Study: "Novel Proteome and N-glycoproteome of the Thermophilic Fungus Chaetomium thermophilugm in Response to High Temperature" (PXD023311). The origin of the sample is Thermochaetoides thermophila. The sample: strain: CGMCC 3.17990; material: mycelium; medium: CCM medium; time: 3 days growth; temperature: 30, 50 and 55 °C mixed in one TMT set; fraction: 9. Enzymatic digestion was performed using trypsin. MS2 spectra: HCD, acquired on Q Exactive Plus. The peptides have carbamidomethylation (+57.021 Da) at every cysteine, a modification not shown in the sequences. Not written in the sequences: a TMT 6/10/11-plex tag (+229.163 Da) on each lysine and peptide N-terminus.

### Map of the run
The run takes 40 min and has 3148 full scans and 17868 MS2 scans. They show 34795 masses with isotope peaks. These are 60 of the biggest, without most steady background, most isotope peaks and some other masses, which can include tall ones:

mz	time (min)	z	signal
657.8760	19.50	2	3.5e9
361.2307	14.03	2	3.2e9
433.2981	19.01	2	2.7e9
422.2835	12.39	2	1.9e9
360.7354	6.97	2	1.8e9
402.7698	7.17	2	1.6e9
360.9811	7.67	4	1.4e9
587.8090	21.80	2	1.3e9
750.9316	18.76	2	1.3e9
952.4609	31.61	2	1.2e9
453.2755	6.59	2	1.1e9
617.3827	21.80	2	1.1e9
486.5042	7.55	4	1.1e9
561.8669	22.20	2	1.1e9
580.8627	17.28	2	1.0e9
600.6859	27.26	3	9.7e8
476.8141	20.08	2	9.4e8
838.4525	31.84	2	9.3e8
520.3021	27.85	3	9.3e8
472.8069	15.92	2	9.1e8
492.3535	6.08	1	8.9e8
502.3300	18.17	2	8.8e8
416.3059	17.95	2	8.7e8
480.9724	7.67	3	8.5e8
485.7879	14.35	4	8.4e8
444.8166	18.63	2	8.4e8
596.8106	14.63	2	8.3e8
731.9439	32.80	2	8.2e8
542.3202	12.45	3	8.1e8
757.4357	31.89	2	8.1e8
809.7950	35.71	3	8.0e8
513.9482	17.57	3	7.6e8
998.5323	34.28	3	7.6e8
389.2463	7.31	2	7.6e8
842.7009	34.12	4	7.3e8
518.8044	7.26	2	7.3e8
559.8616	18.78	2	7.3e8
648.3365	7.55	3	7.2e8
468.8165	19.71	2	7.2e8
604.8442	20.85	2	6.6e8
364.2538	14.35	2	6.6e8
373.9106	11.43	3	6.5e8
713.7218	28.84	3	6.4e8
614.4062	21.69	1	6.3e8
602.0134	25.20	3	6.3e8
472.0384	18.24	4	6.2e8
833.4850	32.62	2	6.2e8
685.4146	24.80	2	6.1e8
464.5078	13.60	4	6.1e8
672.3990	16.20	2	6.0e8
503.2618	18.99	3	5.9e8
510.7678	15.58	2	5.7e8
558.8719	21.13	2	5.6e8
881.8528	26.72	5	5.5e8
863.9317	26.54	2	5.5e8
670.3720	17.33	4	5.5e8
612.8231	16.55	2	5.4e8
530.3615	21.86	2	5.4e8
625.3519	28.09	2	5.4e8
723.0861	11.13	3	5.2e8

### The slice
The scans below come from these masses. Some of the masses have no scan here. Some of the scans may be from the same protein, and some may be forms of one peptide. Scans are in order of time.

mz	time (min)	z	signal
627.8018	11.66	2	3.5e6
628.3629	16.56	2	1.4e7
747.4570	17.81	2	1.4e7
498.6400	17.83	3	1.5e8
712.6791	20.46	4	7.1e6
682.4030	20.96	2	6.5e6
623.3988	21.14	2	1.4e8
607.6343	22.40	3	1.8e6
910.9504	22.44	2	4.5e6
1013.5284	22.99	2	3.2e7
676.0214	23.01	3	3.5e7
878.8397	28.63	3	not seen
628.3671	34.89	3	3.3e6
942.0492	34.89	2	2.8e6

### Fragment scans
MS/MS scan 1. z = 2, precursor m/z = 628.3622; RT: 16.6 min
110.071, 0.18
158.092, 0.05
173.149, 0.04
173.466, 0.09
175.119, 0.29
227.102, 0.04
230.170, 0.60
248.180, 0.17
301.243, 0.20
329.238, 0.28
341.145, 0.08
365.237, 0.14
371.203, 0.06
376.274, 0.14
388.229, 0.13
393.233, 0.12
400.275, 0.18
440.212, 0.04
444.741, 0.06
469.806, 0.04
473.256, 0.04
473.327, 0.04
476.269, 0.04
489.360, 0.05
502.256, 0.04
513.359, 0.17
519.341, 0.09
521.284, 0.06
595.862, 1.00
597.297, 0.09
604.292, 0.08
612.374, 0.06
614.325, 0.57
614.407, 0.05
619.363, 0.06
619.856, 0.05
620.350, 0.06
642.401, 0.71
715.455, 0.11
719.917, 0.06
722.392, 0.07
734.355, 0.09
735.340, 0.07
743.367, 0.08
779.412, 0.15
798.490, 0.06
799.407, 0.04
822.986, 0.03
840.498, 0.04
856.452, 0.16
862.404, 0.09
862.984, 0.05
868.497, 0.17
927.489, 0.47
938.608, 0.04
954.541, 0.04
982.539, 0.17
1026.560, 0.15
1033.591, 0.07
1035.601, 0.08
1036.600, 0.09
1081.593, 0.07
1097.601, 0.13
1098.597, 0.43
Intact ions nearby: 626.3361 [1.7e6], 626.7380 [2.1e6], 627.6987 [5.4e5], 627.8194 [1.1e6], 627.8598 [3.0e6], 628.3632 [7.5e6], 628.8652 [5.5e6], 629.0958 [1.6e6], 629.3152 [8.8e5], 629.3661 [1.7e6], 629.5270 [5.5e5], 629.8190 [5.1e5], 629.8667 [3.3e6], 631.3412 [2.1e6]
Leading candidate: VALEPENVR [0.99]
From: Ribosomal protein L9 domain-containing protein (CTHT_0010280, G0S0J9, Chaetomium thermophilum)
What each peak is: 175.12 = y1, 388.23 = y3, 614.33 = y5, 743.37 = y6, 856.45 = y7, 927.49 = y8, 329.24 = b1, 400.28 = b2, 513.36 = b3, 642.40 = b4, 868.50 = b6, 982.54 = b7, 158.09 = y1-NH3, 371.20 = y3-NH3, 597.30 = y5-NH3, 301.24 = a1, 614.41 = a4, 840.50 = a6, 954.54 = a7, 619.36 = p-H2O++, 227.10 = internal EP, 341.15 = internal PEN, 440.21 = internal PENV, 230.17 = whole tag

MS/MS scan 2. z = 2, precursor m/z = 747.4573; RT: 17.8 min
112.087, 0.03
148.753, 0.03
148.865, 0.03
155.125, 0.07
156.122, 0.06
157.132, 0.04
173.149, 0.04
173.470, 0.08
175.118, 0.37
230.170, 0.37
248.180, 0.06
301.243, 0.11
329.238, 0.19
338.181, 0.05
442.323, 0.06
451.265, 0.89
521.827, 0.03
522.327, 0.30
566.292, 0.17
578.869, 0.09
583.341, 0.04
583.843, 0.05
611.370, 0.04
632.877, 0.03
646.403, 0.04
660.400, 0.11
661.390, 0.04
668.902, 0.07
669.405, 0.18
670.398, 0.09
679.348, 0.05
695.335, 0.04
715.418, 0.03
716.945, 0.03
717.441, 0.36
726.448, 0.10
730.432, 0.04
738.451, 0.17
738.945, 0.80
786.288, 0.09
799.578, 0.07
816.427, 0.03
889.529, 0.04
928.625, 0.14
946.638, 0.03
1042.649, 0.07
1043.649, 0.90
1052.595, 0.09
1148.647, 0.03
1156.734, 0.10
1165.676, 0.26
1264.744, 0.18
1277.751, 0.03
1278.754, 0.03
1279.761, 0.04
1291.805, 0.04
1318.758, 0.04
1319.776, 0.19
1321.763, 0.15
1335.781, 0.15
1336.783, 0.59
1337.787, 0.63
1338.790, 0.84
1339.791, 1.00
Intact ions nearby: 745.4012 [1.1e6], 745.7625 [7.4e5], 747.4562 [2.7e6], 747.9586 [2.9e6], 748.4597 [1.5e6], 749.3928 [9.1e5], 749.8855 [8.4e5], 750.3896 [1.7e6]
Leading candidate: VLKEDIYR [0.99]
From: Dihydrolipoamide acetyltransferase component of pyruvate dehydrogenase complex (CTHT_0009610, G0S0D3, Chaetomium thermophilum)
What each peak is: 175.12 = y1, 338.18 = y2, 451.27 = y3, 566.29 = y4, 695.34 = y5, 1052.60 = y6, 1165.68 = y7, 583.34 = y7++, 329.24 = b1, 442.32 = b2, 799.58 = b3, 928.63 = b4, 1043.65 = b5, 522.33 = b5++, 1156.73 = b6, 578.87 = b6++, 660.40 = b7++, 1148.65 = y7-NH3, 301.24 = a1, 738.45 = p-H2O++, 738.95 = p-NH3++, 715.42 = internal LKED, 112.09 = R-NH3 immonium, 230.17 = whole tag, 583.84 = y7++ isotope

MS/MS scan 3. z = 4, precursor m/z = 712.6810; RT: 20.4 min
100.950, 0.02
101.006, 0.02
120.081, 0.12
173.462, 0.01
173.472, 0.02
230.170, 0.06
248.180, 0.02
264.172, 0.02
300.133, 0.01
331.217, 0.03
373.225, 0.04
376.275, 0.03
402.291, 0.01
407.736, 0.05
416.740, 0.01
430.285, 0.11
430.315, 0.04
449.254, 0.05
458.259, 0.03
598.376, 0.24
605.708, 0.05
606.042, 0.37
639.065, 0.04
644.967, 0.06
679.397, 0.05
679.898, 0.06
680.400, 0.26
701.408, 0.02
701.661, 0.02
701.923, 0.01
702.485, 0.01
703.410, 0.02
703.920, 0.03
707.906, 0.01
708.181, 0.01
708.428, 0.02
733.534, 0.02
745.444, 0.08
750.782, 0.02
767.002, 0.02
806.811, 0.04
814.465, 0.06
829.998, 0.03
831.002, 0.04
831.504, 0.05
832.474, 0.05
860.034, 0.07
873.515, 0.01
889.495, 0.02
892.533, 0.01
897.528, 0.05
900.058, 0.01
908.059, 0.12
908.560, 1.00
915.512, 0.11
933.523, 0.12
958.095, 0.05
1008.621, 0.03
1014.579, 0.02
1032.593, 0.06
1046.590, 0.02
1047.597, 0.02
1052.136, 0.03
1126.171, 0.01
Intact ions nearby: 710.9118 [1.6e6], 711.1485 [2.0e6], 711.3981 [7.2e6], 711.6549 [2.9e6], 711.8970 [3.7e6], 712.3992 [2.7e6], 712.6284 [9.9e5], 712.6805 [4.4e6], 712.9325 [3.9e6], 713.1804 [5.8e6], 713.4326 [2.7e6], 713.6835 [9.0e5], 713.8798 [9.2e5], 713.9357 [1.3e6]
Leading candidate: TVPAFSTVPGEEDKVVKK [0.99]
From: Dihydrolipoamide acetyltransferase component of pyruvate dehydrogenase complex (CTHT_0009610, G0S0D3, Chaetomium thermophilum)
What each peak is: 376.28 = y1, 733.53 = y2, 644.97 = y5++, 430.32 = y5+++, 702.49 = y6++, 767.00 = y7++, 860.03 = y9++, 908.56 = y10++, 606.04 = y10+++, 958.10 = y11++, 639.07 = y11+++, 1008.62 = y12++, 1052.14 = y13++, 750.78 = y14+++, 806.81 = y16+++, 331.22 = b1, 430.29 = b2, 598.38 = b4, 745.44 = b5, 832.47 = b6, 933.52 = b7, 1032.59 = b8, 814.47 = b6-H2O, 915.51 = b7-H2O, 1014.58 = b8-H2O, 402.29 = a2, 708.18 = p-H2O++++, 708.43 = p-NH3++++, 120.08 = F immonium, 230.17 = whole tag

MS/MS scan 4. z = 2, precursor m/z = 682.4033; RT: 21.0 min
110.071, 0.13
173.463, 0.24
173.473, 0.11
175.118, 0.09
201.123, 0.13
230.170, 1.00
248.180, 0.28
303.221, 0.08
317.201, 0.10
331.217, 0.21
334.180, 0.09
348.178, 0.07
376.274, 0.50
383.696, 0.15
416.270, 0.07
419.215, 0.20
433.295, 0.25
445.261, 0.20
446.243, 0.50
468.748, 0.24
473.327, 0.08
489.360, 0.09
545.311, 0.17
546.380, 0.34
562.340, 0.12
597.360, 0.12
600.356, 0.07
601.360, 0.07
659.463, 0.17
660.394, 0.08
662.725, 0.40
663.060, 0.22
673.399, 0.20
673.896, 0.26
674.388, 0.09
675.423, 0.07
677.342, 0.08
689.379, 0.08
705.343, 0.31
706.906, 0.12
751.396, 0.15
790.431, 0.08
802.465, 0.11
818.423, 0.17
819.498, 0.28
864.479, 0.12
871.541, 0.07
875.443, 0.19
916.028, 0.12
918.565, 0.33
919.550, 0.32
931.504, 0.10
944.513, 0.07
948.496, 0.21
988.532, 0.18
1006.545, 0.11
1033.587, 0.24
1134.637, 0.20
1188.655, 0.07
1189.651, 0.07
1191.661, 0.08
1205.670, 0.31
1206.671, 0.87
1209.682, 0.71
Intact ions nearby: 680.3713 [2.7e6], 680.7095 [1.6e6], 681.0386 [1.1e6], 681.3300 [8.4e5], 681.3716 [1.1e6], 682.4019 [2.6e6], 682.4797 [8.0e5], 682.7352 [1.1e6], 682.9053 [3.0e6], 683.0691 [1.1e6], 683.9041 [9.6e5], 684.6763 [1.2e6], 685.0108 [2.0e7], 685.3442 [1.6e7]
Leading candidate: TDVCIGLK [0.98]
From: THIF-type NAD/FAD binding fold domain-containing protein (CTHT_0014830, G0S1U3, Chaetomium thermophilum)
What each peak is: 376.27 = y1, 489.36 = y2, 546.38 = y3, 659.46 = y4, 819.50 = y5, 918.57 = y6, 1033.59 = y7, 331.22 = b1, 446.24 = b2, 545.31 = b3, 705.34 = b4, 818.42 = b5, 875.44 = b6, 988.53 = b7, 802.47 = y5-NH3, 303.22 = a1, 790.43 = a5, 673.40 = p-H2O++, 673.90 = p-NH3++, 230.17 = whole tag

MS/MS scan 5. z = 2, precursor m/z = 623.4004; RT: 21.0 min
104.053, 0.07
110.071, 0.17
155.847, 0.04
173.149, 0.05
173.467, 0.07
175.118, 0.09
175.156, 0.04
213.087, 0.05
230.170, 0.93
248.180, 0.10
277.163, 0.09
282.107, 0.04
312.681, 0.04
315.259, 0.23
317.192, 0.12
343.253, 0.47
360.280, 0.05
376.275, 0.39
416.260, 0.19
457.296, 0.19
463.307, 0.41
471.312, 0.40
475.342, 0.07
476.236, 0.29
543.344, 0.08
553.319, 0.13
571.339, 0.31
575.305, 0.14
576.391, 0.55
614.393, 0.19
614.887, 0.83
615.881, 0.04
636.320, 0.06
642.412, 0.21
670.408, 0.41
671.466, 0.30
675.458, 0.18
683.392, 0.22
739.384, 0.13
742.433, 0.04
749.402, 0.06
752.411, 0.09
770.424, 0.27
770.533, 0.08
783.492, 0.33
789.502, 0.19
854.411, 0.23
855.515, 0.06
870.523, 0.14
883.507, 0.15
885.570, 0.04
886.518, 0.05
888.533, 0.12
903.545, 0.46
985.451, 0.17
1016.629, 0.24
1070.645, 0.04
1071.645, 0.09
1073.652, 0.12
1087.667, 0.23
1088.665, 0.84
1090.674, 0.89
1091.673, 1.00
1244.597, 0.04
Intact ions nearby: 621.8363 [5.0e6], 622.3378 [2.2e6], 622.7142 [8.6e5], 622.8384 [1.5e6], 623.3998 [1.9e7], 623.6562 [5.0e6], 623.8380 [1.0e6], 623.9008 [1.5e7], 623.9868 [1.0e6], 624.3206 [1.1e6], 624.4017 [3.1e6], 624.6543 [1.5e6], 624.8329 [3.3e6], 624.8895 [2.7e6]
Leading candidate: LNNVLSK [0.99]
From: Dihydrolipoamide acetyltransferase component of pyruvate dehydrogenase complex (CTHT_0009610, G0S0D3, Chaetomium thermophilum)
What each peak is: 376.28 = y1, 463.31 = y2, 576.39 = y3, 675.46 = y4, 789.50 = y5, 903.55 = y6, 343.25 = b1, 457.30 = b2, 571.34 = b3, 670.41 = b4, 783.49 = b5, 870.52 = b6, 886.52 = y6-NH3, 315.26 = a1, 543.34 = a3, 642.41 = a4, 614.39 = p-H2O++, 614.89 = p-NH3++, 230.17 = whole tag

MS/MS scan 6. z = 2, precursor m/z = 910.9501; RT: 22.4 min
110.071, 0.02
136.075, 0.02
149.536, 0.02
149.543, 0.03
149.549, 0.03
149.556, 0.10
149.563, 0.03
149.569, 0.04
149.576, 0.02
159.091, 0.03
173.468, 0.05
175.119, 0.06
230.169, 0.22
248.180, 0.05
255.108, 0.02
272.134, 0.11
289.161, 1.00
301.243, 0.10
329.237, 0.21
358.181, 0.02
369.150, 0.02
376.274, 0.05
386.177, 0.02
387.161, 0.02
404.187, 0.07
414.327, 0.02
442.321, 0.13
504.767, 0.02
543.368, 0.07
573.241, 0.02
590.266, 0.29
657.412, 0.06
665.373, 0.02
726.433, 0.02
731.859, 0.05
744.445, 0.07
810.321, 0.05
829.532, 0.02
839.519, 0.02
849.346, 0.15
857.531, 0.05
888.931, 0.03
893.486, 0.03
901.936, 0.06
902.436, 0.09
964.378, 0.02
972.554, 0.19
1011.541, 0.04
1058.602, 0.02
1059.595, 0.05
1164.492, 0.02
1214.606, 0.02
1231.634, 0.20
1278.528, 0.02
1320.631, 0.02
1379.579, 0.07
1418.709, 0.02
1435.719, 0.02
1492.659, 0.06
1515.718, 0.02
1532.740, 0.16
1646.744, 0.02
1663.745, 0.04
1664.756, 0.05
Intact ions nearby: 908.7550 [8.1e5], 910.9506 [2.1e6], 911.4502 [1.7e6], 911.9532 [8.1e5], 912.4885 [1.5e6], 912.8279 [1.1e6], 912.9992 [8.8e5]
Leading candidate: VITNSIDSGDWN(+0.98)NR [0.99]
From: Deacetylase-like protein (CTHT_0019820, G0S364, Chaetomium thermophilum)
What each peak is: 175.12 = y1, 289.16 = y2, 404.19 = y3, 590.27 = y4, 849.35 = y7, 964.38 = y8, 1164.49 = y10, 1278.53 = y11, 1379.58 = y12, 1492.66 = y13, 329.24 = b1, 442.32 = b2, 543.37 = b3, 657.41 = b4, 744.45 = b5, 857.53 = b6, 972.55 = b7, 1059.60 = b8, 1231.63 = b10, 1532.74 = b12, 272.13 = y2-NH3, 386.18 = y3-H2O, 387.16 = y3-NH3, 573.24 = y4-NH3, 726.43 = b5-H2O, 839.52 = b6-H2O, 1214.61 = b10-NH3, 1515.72 = b12-NH3, 301.24 = a1, 414.33 = a2, 829.53 = a6, 901.94 = p-H2O++, 902.44 = p-NH3++, 159.09 = W immonium, 230.17 = whole tag

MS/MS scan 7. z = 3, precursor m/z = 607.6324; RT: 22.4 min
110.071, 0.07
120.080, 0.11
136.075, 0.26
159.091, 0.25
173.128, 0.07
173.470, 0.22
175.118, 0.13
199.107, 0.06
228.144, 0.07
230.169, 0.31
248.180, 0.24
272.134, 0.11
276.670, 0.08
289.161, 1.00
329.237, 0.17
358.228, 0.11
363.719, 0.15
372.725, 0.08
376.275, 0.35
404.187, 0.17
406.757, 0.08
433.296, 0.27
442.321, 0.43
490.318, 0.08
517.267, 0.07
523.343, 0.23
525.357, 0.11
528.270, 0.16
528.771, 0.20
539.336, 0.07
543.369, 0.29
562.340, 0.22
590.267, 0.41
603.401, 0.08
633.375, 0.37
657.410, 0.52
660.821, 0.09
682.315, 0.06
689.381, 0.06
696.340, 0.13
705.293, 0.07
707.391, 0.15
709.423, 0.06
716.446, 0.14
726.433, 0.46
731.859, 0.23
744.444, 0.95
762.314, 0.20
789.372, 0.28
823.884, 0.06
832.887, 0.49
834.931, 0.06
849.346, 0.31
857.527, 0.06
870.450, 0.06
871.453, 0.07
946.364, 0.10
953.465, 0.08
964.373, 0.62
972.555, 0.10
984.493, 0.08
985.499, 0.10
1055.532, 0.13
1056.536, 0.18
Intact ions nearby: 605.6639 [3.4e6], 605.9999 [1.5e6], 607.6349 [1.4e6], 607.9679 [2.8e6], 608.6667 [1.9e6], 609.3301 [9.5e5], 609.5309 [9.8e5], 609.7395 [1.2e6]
Same neutral mass as scan 6, in a different charge state and at about the same time. Recurring here: scan 6's b6, b7, y1, y2, y3, y4, y7 and y8.
Leading candidate: VITNSIDSGDWN(+0.98)NR [0.90]
From: Deacetylase-like protein (CTHT_0019820, G0S364, Chaetomium thermophilum)
What each peak is: 175.12 = y1, 289.16 = y2, 404.19 = y3, 590.27 = y4, 705.29 = y5, 762.31 = y6, 849.35 = y7, 964.37 = y8, 329.24 = b1, 442.32 = b2, 543.37 = b3, 657.41 = b4, 744.44 = b5, 857.53 = b6, 972.56 = b7, 272.13 = y2-NH3, 946.36 = y8-H2O, 525.36 = b3-H2O, 726.43 = b5-H2O, 716.45 = a5, 159.09 = W immonium, 230.17 = whole tag

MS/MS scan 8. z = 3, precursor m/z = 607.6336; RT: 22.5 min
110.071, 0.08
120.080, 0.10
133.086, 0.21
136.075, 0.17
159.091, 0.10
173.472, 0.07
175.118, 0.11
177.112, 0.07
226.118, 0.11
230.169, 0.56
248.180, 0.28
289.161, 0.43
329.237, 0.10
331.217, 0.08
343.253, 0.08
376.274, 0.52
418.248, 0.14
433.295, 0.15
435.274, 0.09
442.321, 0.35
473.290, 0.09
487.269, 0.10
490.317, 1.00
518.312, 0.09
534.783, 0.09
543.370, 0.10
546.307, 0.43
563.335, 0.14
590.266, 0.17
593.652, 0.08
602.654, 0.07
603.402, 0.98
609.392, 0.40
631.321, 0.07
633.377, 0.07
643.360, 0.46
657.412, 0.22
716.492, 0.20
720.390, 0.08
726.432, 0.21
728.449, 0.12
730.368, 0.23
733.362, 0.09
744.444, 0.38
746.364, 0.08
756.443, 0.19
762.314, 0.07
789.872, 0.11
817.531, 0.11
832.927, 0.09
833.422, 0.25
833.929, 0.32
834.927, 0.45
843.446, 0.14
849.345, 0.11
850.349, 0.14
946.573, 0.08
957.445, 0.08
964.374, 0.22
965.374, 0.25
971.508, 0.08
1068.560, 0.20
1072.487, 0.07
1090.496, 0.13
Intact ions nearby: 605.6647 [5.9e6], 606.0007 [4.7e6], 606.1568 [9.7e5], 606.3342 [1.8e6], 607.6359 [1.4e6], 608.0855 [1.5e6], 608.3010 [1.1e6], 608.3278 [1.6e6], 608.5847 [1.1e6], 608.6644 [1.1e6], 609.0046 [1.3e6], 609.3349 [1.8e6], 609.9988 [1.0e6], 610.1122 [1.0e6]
Same precursor as scan 7 and at about the same time. The peaks in common include that scan's b4, b5, y1, y2, y4, y6, y7 and y8.
Leading candidate: VITNSIDSGDWN(+0.98)NR [0.95]
From: Deacetylase-like protein (CTHT_0019820, G0S364, Chaetomium thermophilum)
What each peak is: 175.12 = y1, 289.16 = y2, 590.27 = y4, 762.31 = y6, 849.35 = y7, 964.37 = y8, 329.24 = b1, 442.32 = b2, 543.37 = b3, 657.41 = b4, 744.44 = b5, 726.43 = b5-H2O, 159.09 = W immonium, 230.17 = whole tag, 965.37 = y8 isotope

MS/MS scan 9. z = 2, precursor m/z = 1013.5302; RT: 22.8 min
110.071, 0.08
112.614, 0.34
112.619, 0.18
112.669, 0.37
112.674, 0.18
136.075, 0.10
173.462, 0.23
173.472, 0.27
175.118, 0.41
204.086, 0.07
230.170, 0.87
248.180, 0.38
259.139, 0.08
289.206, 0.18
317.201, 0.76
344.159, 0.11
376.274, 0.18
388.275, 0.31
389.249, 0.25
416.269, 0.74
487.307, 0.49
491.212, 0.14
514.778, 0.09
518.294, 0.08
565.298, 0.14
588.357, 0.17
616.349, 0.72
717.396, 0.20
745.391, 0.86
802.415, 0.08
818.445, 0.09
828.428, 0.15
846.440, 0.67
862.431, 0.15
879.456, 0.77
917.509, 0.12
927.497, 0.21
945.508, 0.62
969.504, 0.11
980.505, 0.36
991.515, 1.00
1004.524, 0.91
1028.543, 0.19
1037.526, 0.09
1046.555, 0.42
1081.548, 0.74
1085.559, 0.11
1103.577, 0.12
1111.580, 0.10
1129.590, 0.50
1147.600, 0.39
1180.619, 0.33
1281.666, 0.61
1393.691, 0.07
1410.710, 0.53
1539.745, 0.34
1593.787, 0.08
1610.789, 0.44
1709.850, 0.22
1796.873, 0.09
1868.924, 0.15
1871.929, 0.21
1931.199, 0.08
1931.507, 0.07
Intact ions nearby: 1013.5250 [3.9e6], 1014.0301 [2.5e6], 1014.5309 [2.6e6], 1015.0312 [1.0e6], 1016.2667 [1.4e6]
Leading candidate: SVAEETVTTPYTELTR [0.99]
From: Survival factor 1 (CTHT_0031420, G0S4L4, Chaetomium thermophilum)
What each peak is: 175.12 = y1, 389.25 = y3, 518.29 = y4, 879.46 = y7, 980.51 = y8, 1081.55 = y9, 1180.62 = y10, 1281.67 = y11, 1410.71 = y12, 1539.75 = y13, 1610.79 = y14, 1709.85 = y15, 317.20 = b1, 416.27 = b2, 487.31 = b3, 616.35 = b4, 745.39 = b5, 846.44 = b6, 945.51 = b7, 1046.56 = b8, 1147.60 = b9, 259.14 = y2-NH3, 862.43 = y7-NH3, 1393.69 = y12-NH3, 828.43 = b6-H2O, 927.50 = b7-H2O, 1028.54 = b8-H2O, 1129.59 = b9-H2O, 289.21 = a1, 388.28 = a2, 588.36 = a4, 717.40 = a5, 818.45 = a6, 917.51 = a7, 1004.52 = p-H2O++, 491.21 = internal PYTE, 136.08 = Y immonium, 230.17 = whole tag

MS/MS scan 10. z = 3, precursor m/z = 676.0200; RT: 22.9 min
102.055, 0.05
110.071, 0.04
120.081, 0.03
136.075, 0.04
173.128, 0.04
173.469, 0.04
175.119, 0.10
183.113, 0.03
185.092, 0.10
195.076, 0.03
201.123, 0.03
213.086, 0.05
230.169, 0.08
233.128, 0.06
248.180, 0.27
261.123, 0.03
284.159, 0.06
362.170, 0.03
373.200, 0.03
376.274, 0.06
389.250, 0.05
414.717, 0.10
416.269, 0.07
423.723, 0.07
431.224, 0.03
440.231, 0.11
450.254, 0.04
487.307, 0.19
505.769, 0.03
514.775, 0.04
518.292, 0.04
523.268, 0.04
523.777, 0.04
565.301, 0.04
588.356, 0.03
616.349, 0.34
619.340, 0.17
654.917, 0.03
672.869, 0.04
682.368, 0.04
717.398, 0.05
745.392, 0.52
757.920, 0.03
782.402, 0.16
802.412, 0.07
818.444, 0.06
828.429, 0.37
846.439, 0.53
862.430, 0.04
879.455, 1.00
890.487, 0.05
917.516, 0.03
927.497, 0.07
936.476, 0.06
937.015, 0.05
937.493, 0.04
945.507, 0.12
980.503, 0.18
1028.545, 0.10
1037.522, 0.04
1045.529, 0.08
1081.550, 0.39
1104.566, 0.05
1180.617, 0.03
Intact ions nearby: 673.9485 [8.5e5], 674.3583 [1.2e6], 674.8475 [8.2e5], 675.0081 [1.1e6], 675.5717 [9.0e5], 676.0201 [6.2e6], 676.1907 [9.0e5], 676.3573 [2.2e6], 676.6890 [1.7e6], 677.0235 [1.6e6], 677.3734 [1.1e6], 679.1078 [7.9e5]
The same neutral mass as scan 9, at another charge and at about the same time. The peaks in common include that scan's b7, y1, y3, y4, y7, y8, y9 and y10.
Leading candidate: SVAEETVTTPYTELTR [0.99]
From: Survival factor 1 (CTHT_0031420, G0S4L4, Chaetomium thermophilum)
What each peak is: 175.12 = y1, 389.25 = y3, 518.29 = y4, 619.34 = y5, 782.40 = y6, 879.46 = y7, 440.23 = y7++, 980.50 = y8, 1081.55 = y9, 1180.62 = y10, 416.27 = b2, 487.31 = b3, 616.35 = b4, 745.39 = b5, 846.44 = b6, 945.51 = b7, 862.43 = y7-NH3, 431.22 = y7-H2O++, 828.43 = b6-H2O, 927.50 = b7-H2O, 1028.55 = b8-H2O, 588.36 = a4, 717.40 = a5, 818.44 = a6, 917.52 = a7, 173.13 = internal TV-CO, 183.11 = internal TV-H2O, 201.12 = internal TV, 233.13 = internal PY-CO, 261.12 = internal PY, 362.17 = internal TPY, 102.06 = E immonium, 136.08 = Y immonium, 230.17 = whole tag

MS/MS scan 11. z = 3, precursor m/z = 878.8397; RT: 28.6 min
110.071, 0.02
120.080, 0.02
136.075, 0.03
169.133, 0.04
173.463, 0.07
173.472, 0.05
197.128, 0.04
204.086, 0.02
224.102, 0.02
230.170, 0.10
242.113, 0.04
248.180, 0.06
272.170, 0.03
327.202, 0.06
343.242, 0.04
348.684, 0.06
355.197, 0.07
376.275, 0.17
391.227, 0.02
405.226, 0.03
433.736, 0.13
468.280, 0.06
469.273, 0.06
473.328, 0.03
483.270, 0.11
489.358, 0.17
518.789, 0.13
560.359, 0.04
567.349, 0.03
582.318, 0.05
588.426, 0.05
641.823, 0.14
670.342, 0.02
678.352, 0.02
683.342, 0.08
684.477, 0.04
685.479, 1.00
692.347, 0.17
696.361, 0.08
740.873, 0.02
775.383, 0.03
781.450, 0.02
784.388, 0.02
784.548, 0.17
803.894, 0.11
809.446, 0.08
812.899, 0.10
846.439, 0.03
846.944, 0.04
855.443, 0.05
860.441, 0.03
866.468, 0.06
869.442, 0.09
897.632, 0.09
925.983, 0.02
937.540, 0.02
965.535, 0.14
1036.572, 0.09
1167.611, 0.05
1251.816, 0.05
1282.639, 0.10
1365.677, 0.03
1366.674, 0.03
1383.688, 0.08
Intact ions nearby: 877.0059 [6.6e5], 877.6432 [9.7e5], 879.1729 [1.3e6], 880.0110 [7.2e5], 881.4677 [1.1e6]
Leading candidate: SQHNIGVAMDTPSGLLVPVIK [0.99]
From: Dihydrolipoamide acetyltransferase component of pyruvate dehydrogenase complex (CTHT_0009610, G0S0D3, Chaetomium thermophilum)
What each peak is: 376.28 = y1, 489.36 = y2, 588.43 = y3, 685.48 = y4, 343.24 = y4++, 784.55 = y5, 897.63 = y6, 1251.82 = y10, 582.32 = b3, 696.36 = b4, 348.68 = b4++, 809.45 = b5, 405.23 = b5++, 866.47 = b6, 433.74 = b6++, 965.54 = b7, 483.27 = b7++, 1036.57 = b8, 518.79 = b8++, 1167.61 = b9, 1282.64 = b10, 641.82 = b10++, 1383.69 = b11, 692.35 = b11++, 740.87 = b12++, 784.39 = b13++, 812.90 = b14++, 869.44 = b15++, 925.98 = b16++, 678.35 = b4-H2O, 1365.68 = b11-H2O, 683.34 = b11-H2O++, 775.38 = b13-H2O++, 803.89 = b14-H2O++, 860.44 = b15-H2O++, 781.45 = a5, 937.54 = a7, 169.13 = internal VP-CO, 197.13 = internal VP, 224.10 = internal PSG-H2O, 242.11 = internal PSG, 355.20 = internal PSGL, 468.28 = internal PSGLL, 567.35 = internal PSGLLV, 110.07 = H immonium, 230.17 = whole tag, 1366.67 = b11-H2O isotope

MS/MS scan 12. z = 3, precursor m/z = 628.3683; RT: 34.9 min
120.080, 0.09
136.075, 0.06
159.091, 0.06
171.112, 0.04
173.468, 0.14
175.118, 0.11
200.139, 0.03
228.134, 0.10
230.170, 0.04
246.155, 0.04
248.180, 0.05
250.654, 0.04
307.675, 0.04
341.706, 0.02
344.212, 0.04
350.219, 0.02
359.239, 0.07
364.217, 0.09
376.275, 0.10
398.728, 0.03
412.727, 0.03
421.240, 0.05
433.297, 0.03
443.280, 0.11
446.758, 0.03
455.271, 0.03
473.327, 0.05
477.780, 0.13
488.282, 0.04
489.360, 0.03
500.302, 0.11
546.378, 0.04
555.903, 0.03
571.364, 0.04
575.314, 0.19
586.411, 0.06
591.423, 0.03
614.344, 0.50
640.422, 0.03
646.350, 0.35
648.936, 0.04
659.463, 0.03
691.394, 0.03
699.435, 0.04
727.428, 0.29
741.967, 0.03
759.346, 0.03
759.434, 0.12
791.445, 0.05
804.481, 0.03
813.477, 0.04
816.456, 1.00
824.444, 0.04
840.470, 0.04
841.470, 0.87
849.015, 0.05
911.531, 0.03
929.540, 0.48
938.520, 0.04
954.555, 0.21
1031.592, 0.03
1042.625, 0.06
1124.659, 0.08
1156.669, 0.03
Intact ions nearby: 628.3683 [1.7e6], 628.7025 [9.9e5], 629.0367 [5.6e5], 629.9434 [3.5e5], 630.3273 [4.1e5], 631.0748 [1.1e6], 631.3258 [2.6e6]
Leading candidate: NVGNLNILGIASELAR [0.99]
From: Dihydrolipoamide acetyltransferase component of pyruvate dehydrogenase complex (CTHT_0009610, G0S0D3, Chaetomium thermophilum)
What each peak is: 175.12 = y1, 246.16 = y2, 359.24 = y3, 488.28 = y4, 575.31 = y5, 646.35 = y6, 759.43 = y7, 816.46 = y8, 929.54 = y9, 1042.63 = y10, 1156.67 = y11, 344.21 = b1, 443.28 = b2, 500.30 = b3, 614.34 = b4, 727.43 = b5, 841.47 = b6, 954.56 = b7, 1124.66 = b9, 911.53 = y9-H2O, 824.44 = b6-NH3, 699.44 = a5, 813.48 = a6, 171.11 = internal LG, 200.14 = internal NL-CO, 228.13 = internal NL, 230.17 = whole tag

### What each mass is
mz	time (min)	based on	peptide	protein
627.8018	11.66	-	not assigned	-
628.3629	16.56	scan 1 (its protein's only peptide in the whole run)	VALEPENVR	Ribosomal protein L9 domain-containing protein (G0S0J9) (rests on one peptide)
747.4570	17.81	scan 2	VLKEDIYR	Dihydrolipoamide acetyltransferase component of pyruvate dehydrogenase complex (G0S0D3)
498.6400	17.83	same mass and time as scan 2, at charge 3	VLKEDIYR	Dihydrolipoamide acetyltransferase component of pyruvate dehydrogenase complex (G0S0D3)
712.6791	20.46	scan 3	TVPAFSTVPGEEDKVVKK	Dihydrolipoamide acetyltransferase component of pyruvate dehydrogenase complex (G0S0D3)
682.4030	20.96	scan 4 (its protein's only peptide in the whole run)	TDVCIGLK	THIF-type NAD/FAD binding fold domain-containing protein (G0S1U3) (rests on one peptide)
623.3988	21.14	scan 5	LNNVLSK	Dihydrolipoamide acetyltransferase component of pyruvate dehydrogenase complex (G0S0D3)
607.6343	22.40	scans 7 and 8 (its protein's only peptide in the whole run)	VITNSIDSGDWN(+0.98)NR	Deacetylase-like protein (G0S364) (rests on one peptide)
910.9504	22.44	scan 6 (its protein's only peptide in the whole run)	VITNSIDSGDWN(+0.98)NR	Deacetylase-like protein (G0S364) (rests on one peptide)
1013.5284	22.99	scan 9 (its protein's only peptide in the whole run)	SVAEETVTTPYTELTR	Survival factor 1 (G0S4L4) (rests on one peptide)
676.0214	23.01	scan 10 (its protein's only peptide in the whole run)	SVAEETVTTPYTELTR	Survival factor 1 (G0S4L4) (rests on one peptide)
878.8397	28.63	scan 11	SQHNIGVAMDTPSGLLVPVIK	Dihydrolipoamide acetyltransferase component of pyruvate dehydrogenase complex (G0S0D3)
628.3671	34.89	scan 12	NVGNLNILGIASELAR	Dihydrolipoamide acetyltransferase component of pyruvate dehydrogenase complex (G0S0D3)
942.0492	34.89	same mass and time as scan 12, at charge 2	NVGNLNILGIASELAR	Dihydrolipoamide acetyltransferase component of pyruvate dehydrogenase complex (G0S0D3)

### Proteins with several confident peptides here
- Scans 2, 3, 5, 11 and 12: 5 peptides of Dihydrolipoamide acetyltransferase component of pyruvate dehydrogenase complex (CTHT_0009610, G0S0D3, Chaetomium thermophilum). These scans cover residues 218-225, 309-315, 366-402 and 454-471 of its 512 residues.